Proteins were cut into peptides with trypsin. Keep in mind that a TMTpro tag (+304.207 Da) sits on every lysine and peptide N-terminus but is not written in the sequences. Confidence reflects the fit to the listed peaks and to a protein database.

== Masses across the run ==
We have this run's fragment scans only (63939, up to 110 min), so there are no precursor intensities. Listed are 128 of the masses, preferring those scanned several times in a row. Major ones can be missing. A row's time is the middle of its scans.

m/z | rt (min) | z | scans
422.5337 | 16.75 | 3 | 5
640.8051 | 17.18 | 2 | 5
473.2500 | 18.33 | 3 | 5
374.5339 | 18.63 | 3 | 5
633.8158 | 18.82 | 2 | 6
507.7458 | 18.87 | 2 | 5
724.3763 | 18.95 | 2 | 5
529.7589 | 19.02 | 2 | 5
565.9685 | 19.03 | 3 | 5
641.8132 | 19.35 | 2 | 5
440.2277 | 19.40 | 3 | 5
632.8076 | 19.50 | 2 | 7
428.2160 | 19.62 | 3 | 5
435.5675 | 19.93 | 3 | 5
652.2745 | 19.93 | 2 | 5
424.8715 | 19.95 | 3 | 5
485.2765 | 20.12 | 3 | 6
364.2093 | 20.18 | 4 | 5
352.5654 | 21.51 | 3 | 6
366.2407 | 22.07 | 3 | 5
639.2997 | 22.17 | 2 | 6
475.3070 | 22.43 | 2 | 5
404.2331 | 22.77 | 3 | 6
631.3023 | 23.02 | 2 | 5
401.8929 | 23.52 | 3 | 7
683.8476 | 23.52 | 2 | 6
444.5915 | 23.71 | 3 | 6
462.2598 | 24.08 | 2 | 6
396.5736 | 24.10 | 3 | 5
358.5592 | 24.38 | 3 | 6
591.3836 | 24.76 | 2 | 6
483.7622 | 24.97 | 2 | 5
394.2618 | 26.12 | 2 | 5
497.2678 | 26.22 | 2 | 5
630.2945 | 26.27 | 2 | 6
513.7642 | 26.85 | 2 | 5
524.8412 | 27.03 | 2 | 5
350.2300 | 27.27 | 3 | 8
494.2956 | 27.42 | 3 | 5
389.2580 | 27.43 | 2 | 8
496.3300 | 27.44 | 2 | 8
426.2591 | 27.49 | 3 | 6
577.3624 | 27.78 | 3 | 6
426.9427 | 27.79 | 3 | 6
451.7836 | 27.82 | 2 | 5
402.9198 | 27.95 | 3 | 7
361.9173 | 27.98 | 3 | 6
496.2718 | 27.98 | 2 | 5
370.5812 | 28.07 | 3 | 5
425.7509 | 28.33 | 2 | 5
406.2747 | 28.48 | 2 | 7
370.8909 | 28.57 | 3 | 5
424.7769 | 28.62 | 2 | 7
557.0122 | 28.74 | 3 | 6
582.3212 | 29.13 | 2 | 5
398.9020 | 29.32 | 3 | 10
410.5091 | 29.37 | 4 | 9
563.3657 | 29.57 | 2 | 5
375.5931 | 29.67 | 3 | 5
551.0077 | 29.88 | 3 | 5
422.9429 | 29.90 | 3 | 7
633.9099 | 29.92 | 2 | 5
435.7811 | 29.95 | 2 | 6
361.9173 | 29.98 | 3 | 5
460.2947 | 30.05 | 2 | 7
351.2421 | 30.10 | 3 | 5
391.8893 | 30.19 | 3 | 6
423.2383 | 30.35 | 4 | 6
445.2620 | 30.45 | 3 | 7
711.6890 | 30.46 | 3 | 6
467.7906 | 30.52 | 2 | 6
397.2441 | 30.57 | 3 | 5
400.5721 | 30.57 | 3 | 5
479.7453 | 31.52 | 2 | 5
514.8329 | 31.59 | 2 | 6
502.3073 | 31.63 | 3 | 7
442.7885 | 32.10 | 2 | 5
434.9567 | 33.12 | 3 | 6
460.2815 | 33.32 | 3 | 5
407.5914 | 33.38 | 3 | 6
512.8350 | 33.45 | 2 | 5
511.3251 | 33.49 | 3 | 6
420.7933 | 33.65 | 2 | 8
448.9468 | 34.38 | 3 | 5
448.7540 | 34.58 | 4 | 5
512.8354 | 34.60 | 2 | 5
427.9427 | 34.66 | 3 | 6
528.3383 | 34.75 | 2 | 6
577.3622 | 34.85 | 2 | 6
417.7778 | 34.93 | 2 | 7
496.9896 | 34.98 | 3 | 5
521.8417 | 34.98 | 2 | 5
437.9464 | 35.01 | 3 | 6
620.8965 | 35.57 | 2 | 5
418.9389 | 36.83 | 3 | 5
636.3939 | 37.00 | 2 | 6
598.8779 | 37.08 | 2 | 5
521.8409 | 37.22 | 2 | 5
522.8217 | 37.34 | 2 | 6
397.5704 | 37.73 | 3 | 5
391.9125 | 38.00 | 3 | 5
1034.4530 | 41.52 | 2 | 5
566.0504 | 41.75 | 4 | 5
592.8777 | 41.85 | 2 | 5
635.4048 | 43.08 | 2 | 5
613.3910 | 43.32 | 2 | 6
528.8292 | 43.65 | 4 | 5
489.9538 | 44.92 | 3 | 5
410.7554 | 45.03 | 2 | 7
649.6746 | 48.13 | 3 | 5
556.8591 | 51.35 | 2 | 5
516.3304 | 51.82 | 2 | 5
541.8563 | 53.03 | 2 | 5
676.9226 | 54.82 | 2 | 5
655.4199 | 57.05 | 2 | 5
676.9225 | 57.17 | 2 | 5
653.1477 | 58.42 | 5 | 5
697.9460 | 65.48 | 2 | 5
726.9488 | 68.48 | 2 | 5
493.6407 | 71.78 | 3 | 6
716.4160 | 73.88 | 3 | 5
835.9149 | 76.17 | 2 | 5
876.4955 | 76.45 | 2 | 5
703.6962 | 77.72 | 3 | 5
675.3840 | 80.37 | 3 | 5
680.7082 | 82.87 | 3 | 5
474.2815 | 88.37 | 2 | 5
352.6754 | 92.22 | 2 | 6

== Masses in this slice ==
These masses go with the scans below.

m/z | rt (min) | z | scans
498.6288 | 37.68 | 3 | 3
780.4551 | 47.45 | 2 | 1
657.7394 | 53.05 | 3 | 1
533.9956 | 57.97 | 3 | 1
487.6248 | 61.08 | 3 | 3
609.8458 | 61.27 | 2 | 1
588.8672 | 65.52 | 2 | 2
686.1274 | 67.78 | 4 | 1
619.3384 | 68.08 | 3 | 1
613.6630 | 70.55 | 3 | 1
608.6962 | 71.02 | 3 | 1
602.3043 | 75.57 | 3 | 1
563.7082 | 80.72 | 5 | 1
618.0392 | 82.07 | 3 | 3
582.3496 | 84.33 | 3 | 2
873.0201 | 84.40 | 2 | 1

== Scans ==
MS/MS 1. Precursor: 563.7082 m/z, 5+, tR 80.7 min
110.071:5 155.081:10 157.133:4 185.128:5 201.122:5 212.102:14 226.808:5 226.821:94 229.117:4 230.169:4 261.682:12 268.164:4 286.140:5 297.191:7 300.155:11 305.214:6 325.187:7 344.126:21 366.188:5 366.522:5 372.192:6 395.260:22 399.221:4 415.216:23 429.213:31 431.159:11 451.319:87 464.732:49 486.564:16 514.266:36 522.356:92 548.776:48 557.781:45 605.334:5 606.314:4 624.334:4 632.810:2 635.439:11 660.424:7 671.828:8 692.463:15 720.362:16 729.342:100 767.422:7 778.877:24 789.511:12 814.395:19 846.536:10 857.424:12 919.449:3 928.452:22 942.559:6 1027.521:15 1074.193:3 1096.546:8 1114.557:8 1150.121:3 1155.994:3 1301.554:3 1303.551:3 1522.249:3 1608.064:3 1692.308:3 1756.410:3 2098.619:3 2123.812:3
Fragment matches:
m/z 110.07: Imm-H
m/z 155.08: int. GP
m/z 157.13: int. AL-28
m/z 185.13: int. AL
m/z 201.12: int. LD-28
m/z 212.10: int. GPG
m/z 229.12: int. LD
m/z 261.68: y2^2
m/z 268.16: int. IGP
m/z 286.14: int. DVA
m/z 300.16: int. ALD
m/z 305.21: tag ion
m/z 325.19: int. IGPG
m/z 344.13: int. PMD
m/z 372.19: b7^3
m/z 395.26: y5^2
m/z 399.22: int. DVAL
m/z 429.21: b4^2
m/z 431.16: int. SPMD
m/z 451.32: y1
m/z 464.73: b5^2
m/z 486.56: b10^3
m/z 514.27: b6^2
m/z 522.36: y2
m/z 548.78: b7-18^2
m/z 557.78: b7^2
m/z 605.33: b2
m/z 606.31: b8^2
m/z 635.44: y3
m/z 671.83: b9^2
m/z 692.46: y4
m/z 720.36: b3
m/z 729.34: b10^2
m/z 778.88: b11^2
m/z 789.51: y5
m/z 814.40: b12^2
m/z 846.54: y6
m/z 857.42: b4
m/z 919.45: b14-18^2
m/z 928.45: b5
m/z 1027.52: b6
m/z 1096.55: b7-18
m/z 1114.56: b7
Peptide call: HYDHAVSPMDVALDIGPGLAK, confident, 99%

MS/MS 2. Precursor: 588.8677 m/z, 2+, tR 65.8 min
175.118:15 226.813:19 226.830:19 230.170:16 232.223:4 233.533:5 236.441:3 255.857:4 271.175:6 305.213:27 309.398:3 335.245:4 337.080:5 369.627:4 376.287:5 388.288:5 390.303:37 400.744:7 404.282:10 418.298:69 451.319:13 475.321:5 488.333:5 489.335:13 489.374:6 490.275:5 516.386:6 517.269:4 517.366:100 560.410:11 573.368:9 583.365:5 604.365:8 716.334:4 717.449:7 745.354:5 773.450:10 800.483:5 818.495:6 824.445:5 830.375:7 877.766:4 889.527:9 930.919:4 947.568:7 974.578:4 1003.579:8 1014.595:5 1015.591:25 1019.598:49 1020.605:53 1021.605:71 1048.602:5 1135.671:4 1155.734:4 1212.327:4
Fragment matches:
m/z 175.12: y1
m/z 271.18: y2-17
m/z 305.21: tag ion
m/z 376.29: a1
m/z 404.28: b1
m/z 475.32: b2
m/z 573.37: y5
m/z 604.37: b3
m/z 717.45: b4
m/z 773.45: y7
m/z 800.48: b5-18
m/z 818.50: b5
m/z 889.53: b6
Peptide call: VAELTALR, probable, 90%

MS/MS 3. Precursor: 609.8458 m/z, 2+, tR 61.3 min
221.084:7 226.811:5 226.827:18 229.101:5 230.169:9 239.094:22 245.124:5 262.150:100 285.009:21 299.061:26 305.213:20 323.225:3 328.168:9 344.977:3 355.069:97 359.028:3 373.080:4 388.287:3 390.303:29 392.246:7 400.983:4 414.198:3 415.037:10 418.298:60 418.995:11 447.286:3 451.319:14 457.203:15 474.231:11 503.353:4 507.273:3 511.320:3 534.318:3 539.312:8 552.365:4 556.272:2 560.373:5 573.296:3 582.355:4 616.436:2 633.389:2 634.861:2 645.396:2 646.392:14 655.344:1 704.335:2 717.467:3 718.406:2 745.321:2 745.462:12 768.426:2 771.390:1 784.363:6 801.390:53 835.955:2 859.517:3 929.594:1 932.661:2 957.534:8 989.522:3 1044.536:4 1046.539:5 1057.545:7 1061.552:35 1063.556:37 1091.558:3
Fragment matches:
m/z 229.10: int. PM
m/z 245.12: y2-17
m/z 262.15: y2
m/z 305.21: tag ion
m/z 328.17: int. PMV
m/z 390.30: a1
m/z 418.30: b1
m/z 457.20: y4-17
m/z 474.23: y4
m/z 556.27: y5-17
m/z 573.30: y5
m/z 646.39: b3
m/z 704.34: y6
m/z 717.47: a4
m/z 745.46: b4
m/z 784.36: y7-17
m/z 801.39: y7
m/z 957.53: b6
Peptide call: IPMVPDSR, confident, 99%

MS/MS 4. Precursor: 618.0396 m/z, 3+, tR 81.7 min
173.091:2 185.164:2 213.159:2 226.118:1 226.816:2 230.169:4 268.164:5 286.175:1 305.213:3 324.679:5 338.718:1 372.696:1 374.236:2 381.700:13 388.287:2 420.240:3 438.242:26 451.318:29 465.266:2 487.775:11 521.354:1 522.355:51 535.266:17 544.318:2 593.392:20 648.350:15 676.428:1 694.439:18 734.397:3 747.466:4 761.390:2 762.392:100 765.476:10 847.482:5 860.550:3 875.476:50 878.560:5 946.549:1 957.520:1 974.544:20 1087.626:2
Fragment matches:
m/z 173.09: int. AT
m/z 185.16: int. LV-28
m/z 213.16: int. LV
m/z 268.16: int. LAT-18
m/z 286.18: int. LAT
m/z 305.21: tag ion
m/z 338.72: y4-18^2
m/z 374.24: y5-18^2
m/z 420.24: b1
m/z 451.32: y1
m/z 522.36: y2
m/z 535.27: b2
m/z 593.39: y3
m/z 648.35: b3
m/z 676.43: y4-18
m/z 694.44: y4
m/z 734.40: a4
m/z 747.47: y5-18
m/z 762.39: b4
m/z 765.48: y5
m/z 847.48: a5
m/z 860.55: y6-18
m/z 875.48: b5
m/z 878.56: y6
m/z 946.55: a6
m/z 957.52: b6-17
m/z 974.54: b6
m/z 1087.63: b7
Peptide call: DDLNLVLATAAK, confident, 99%

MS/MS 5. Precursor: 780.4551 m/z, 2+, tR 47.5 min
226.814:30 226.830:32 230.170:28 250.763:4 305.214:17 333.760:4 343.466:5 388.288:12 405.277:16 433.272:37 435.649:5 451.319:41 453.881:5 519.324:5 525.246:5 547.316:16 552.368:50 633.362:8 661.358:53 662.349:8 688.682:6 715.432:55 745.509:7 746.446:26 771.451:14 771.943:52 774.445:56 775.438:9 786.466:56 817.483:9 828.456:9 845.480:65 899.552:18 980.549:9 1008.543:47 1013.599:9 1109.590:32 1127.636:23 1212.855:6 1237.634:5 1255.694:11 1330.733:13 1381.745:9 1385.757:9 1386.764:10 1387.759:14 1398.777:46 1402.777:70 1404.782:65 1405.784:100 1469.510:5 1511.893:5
Fragment matches:
m/z 305.21: tag ion
m/z 405.28: a1
m/z 433.27: b1
m/z 451.32: y1
m/z 519.32: a2
m/z 547.32: b2
m/z 552.37: y2
m/z 633.36: a3
m/z 661.36: b3
m/z 715.43: y3
m/z 746.45: a4
m/z 771.45: precursor-18^2
m/z 771.94: precursor-17^2
m/z 774.45: b4
m/z 786.47: y4
m/z 817.48: a5
m/z 828.46: b5-17
m/z 845.48: b5
m/z 899.55: y5
m/z 980.55: a6
m/z 1008.54: b6
m/z 1013.60: y6
m/z 1109.59: b7
m/z 1127.64: y7
Peptide call: QNNLAYTK, confident, 99%

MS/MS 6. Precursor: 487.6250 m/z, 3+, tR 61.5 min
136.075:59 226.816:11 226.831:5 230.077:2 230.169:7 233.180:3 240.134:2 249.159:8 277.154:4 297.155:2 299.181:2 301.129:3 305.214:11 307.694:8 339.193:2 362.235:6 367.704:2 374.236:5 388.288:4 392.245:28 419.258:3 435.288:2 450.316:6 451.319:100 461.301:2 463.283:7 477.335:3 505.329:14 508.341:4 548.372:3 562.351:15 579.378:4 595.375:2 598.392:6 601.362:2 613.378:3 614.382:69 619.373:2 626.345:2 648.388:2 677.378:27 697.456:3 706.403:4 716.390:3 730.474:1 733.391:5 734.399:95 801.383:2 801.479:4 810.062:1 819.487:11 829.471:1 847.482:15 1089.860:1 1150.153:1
Fragment matches:
m/z 136.08: Imm-Y
m/z 230.08: int. GDG
m/z 249.16: int. LY-28
m/z 277.15: int. LY
m/z 299.18: y2-17^2
m/z 305.21: tag ion
m/z 307.69: y2^2
m/z 392.25: b1
m/z 451.32: y1
m/z 477.34: a2
m/z 505.33: b2
m/z 562.35: b3
m/z 614.38: y2
m/z 677.38: b4
m/z 706.40: a5
m/z 716.39: b5-18
m/z 734.40: b5
m/z 819.49: a6
m/z 829.47: b6-18
m/z 847.48: b6
Peptide call: SLGDGLYK, confident, 99%

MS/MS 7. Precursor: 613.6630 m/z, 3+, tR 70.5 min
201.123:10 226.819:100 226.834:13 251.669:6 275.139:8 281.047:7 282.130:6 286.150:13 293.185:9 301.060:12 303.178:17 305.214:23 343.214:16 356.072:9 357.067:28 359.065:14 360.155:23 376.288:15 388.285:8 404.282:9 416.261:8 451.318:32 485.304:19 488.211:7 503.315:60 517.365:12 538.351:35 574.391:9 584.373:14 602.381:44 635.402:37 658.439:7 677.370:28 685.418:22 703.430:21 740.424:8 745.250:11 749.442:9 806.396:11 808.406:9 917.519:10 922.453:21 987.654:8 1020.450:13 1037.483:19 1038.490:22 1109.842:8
Fragment matches:
m/z 286.15: y2-17
m/z 303.18: y2
m/z 305.21: tag ion
m/z 416.26: y3
m/z 485.30: b2-18
m/z 503.32: b2
m/z 574.39: a3
m/z 584.37: b3-18
m/z 602.38: b3
m/z 677.37: y5
m/z 685.42: b4-18
m/z 703.43: b4
m/z 808.41: y6
m/z 917.52: b6
m/z 922.45: y7
m/z 1020.45: y8-17
m/z 1037.48: y8
m/z 1038.49: y8+i
Peptide call: PTVTVDNMNFIQR, confident, 99%

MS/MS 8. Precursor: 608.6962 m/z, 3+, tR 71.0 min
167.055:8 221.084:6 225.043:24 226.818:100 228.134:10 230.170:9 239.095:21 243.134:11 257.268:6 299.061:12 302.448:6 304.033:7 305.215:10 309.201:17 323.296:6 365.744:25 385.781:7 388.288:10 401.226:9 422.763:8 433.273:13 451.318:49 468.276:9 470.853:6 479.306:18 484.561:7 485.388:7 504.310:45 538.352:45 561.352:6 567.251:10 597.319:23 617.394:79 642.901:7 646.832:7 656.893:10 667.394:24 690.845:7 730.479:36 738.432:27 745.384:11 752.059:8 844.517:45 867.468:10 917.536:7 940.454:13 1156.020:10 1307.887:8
Fragment matches:
m/z 228.13: int. LN
m/z 243.13: int. LE
m/z 305.22: tag ion
m/z 433.27: b1
m/z 451.32: y1
m/z 504.31: b2
m/z 538.35: y2
m/z 617.39: b3
m/z 667.39: y3
m/z 730.48: b4
m/z 738.43: y4
m/z 844.52: b5
m/z 867.47: y5
Peptide call: QALLNLEAESK, confident, 99%

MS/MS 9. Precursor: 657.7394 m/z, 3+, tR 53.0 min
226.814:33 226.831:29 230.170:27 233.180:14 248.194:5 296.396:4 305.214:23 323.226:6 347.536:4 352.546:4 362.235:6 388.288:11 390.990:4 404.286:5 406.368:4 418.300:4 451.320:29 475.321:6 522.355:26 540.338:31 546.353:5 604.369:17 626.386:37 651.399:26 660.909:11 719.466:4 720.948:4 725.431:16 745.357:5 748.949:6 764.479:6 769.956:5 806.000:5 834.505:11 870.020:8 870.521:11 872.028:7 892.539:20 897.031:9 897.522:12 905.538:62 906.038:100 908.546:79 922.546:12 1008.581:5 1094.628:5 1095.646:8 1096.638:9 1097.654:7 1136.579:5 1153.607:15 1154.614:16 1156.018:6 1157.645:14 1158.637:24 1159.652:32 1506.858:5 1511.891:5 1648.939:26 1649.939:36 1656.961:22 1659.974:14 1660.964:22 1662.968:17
Fragment matches:
m/z 305.21: tag ion
m/z 362.24: b1
m/z 451.32: y1
m/z 475.32: b2
m/z 522.36: y2
m/z 540.34: b5^2
m/z 604.37: b6^2
m/z 651.40: y3
m/z 660.91: b7^2
m/z 725.43: b8^2
m/z 748.95: y8^2
m/z 764.48: y4
m/z 892.54: y5
Peptide call: GLGKDQIEAK, confident, 99%

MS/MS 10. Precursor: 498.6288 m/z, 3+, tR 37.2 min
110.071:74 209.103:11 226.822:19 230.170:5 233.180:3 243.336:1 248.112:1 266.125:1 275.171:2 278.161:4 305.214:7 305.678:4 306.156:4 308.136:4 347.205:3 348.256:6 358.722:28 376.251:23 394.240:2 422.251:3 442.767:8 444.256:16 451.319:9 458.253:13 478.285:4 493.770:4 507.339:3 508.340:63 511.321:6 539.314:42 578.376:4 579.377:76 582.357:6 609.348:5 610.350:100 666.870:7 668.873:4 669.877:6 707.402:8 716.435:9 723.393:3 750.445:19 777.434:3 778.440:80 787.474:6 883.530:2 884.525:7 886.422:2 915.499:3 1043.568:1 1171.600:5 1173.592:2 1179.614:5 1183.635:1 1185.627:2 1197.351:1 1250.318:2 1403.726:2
Fragment matches:
m/z 110.07: Imm-H
m/z 209.10: int. AH
m/z 266.13: int. HAG
m/z 305.21: tag ion
m/z 306.16: int. PAH
m/z 348.26: a1
m/z 358.72: y4^2
m/z 376.25: b1
m/z 394.24: y5^2
m/z 442.77: y6^2
m/z 451.32: y1
m/z 458.25: b6^2
m/z 478.29: y7^2
m/z 493.77: b7^2
m/z 508.34: y2
m/z 511.32: a2
m/z 539.31: b2
m/z 579.38: y3
m/z 582.36: a3
m/z 610.35: b3
m/z 707.40: b4
m/z 716.44: y4
m/z 750.45: a5
m/z 778.44: b5
m/z 787.47: y5
m/z 884.53: y6
m/z 915.50: b6
Peptide call: AYAPAHAGK, confident, 99%

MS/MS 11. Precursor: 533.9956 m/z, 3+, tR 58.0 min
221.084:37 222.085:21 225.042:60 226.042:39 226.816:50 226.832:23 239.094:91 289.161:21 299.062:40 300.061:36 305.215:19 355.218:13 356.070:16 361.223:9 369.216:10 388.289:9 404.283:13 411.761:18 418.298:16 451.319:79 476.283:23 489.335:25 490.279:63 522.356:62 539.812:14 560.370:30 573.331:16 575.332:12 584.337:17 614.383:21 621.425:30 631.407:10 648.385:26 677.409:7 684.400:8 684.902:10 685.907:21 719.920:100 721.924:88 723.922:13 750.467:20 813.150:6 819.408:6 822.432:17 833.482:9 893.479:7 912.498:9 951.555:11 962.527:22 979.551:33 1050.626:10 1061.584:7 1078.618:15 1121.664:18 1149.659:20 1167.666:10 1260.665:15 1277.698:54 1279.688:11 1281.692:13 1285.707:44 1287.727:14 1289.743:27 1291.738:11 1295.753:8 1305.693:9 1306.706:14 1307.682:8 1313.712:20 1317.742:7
Fragment matches:
m/z 305.22: tag ion
m/z 369.22: b3^2
m/z 451.32: y1
m/z 490.28: b5^2
m/z 522.36: y2
m/z 539.81: b6^2
m/z 573.33: b2-17
m/z 575.33: b7^2
m/z 621.43: y3
m/z 750.47: y4
m/z 833.48: b4-17
m/z 951.56: a5
m/z 962.53: b5-17
m/z 979.55: b5
m/z 1050.63: a6
m/z 1061.58: b6-17
m/z 1078.62: b6
m/z 1121.66: a7
m/z 1149.66: b7
Peptide call: REFIEVAK, confident, 98%

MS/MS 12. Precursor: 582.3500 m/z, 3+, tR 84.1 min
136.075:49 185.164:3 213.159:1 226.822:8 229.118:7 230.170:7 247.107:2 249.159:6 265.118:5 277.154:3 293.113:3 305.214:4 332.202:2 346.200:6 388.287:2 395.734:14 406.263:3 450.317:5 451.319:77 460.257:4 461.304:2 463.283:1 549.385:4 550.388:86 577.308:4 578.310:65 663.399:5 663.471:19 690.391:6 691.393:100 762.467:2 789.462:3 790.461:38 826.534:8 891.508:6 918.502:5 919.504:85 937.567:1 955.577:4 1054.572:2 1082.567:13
Fragment matches:
m/z 136.08: Imm-Y
m/z 185.16: int. IV-28
m/z 213.16: int. IV
m/z 229.12: int. DI
m/z 249.16: int. YL-28
m/z 265.12: int. EY-28
m/z 277.15: int. YL
m/z 293.11: int. EY
m/z 305.21: tag ion
m/z 406.26: b1
m/z 451.32: y1
m/z 463.28: b2
m/z 550.39: y2
m/z 578.31: b3
m/z 663.40: a4
m/z 663.47: y3
m/z 691.39: b4
m/z 762.47: a5
m/z 790.46: b5
m/z 826.53: y4
m/z 891.51: a6
m/z 919.50: b6
m/z 937.57: y5-18
m/z 955.58: y5
m/z 1054.57: a7
m/z 1082.57: b7
Peptide call: TGDIVEYLVK, confident, 99%

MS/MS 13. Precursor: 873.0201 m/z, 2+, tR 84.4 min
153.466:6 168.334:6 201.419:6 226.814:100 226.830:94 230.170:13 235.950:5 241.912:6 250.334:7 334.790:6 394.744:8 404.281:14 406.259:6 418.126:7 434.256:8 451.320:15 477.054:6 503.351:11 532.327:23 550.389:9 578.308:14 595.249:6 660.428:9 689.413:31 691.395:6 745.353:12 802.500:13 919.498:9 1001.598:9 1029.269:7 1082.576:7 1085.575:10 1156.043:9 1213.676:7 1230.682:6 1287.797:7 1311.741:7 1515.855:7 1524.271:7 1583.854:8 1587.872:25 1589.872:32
Same neutral mass as scan 12, in a different charge state and at about the same time. Recurring here: scan 12's b1, b3, b4, b6, b7, y1 and y2.
Fragment matches:
m/z 406.26: b1
m/z 451.32: y1
m/z 550.39: y2
m/z 578.31: b3
m/z 691.40: b4
m/z 919.50: b6
m/z 1082.58: b7
Peptide call: TGDIVEYLVK, probable, 90%

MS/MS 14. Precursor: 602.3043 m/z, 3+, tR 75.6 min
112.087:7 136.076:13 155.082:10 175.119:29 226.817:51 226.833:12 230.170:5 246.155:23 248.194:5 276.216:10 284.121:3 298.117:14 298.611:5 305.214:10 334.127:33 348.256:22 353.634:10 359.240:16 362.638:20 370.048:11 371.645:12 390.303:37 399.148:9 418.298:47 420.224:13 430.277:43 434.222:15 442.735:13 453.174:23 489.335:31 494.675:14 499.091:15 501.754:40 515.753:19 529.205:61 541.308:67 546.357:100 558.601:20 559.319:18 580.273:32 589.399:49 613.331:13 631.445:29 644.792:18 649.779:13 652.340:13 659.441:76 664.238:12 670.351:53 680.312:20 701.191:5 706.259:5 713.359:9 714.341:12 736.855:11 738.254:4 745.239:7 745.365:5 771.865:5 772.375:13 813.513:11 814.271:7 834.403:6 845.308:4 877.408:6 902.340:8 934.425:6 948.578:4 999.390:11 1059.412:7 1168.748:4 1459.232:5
Fragment matches: no ion series assigned
Peptide call: no reliable match

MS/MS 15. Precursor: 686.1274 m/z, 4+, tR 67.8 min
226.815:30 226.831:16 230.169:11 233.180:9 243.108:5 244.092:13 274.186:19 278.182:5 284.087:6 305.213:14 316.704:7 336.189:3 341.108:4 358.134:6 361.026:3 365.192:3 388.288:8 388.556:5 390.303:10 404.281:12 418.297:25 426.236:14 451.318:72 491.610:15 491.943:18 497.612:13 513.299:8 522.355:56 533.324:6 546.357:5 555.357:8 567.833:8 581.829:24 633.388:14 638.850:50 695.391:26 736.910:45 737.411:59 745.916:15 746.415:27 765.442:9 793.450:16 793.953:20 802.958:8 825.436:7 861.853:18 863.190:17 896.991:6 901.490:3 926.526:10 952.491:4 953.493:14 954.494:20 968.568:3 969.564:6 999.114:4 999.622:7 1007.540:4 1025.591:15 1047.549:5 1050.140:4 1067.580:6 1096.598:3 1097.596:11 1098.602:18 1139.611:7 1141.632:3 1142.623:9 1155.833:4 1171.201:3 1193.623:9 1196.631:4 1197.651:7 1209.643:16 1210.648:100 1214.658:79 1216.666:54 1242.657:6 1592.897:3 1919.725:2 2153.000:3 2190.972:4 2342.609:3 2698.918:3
Fragment matches:
m/z 243.11: int. GGQ
m/z 244.09: int. QD
m/z 278.18: b2^2
m/z 305.21: tag ion
m/z 358.13: int. GGQD
m/z 365.19: int. HNI
m/z 390.30: a1
m/z 418.30: b1
m/z 426.24: b8^3
m/z 451.32: y1
m/z 497.61: b10^3
m/z 513.30: b6^2
m/z 522.36: y2
m/z 555.36: b2
m/z 581.83: b7^2
m/z 633.39: y3-17
m/z 638.85: b8^2
m/z 695.39: b9^2
m/z 736.91: b10-18^2
m/z 737.41: b10-18^2+i
m/z 745.92: b10^2
m/z 765.44: y4
m/z 793.45: b11-18^2
m/z 793.95: b11-18^2+i
m/z 926.53: b5
m/z 1007.54: y7
m/z 1025.59: b6
Peptide call: LHLEEVHNITIMGGQDQAK, confident, 99%

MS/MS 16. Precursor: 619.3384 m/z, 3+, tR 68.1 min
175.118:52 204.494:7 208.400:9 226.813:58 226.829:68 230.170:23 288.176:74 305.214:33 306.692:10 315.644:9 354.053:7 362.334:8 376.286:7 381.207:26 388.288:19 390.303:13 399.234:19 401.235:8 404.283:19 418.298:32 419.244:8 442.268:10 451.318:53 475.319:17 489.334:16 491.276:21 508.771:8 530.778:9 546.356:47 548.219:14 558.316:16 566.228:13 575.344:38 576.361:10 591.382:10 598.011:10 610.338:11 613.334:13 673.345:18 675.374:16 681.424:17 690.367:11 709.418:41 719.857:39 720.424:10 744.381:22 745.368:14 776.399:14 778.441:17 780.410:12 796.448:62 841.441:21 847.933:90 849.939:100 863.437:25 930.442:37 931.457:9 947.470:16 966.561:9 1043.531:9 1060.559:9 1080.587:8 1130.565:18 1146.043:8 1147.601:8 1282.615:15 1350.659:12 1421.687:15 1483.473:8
Fragment matches:
m/z 175.12: y1
m/z 288.18: y4^2
m/z 305.21: tag ion
m/z 381.21: y6^2
m/z 390.30: a1
m/z 401.24: int. MLR
m/z 418.30: b1
m/z 489.33: b2
m/z 530.78: y9^2
m/z 546.36: b3
m/z 558.32: y4-17
m/z 575.34: y4
m/z 613.33: precursor-18^3
m/z 673.35: y5-17
m/z 681.42: a4
m/z 690.37: y5
m/z 709.42: b4
m/z 719.86: y13^2
m/z 744.38: y6-17
m/z 778.44: b5-18
m/z 796.45: b5
m/z 841.44: b13^2
m/z 930.44: y8-17
m/z 947.47: y8
m/z 966.56: b7
m/z 1043.53: y9-17
m/z 1060.56: y9
m/z 1130.57: y10-17
m/z 1421.69: y13-17
Peptide call: IAGYSLGEADMLRR, confident, 99%

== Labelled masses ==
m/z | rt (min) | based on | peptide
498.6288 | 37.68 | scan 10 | AYAPAHAGK
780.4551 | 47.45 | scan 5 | QNNLAYTK
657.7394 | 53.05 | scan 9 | GLGKDQIEAK
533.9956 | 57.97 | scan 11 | REFIEVAK
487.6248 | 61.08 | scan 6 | SLGDGLYK
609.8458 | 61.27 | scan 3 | IPMVPDSR
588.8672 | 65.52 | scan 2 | VAELTALR
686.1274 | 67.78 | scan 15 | LHLEEVHNITIMGGQDQAK
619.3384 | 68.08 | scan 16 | IAGYSLGEADMLRR
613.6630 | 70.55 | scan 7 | PTVTVDNMNFIQR
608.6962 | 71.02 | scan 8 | QALLNLEAESK
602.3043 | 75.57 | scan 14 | no label
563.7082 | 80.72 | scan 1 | HYDHAVSPMDVALDIGPGLAK
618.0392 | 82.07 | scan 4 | DDLNLVLATAAK
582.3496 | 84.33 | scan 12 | TGDIVEYLVK
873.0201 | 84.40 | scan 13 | TGDIVEYLVK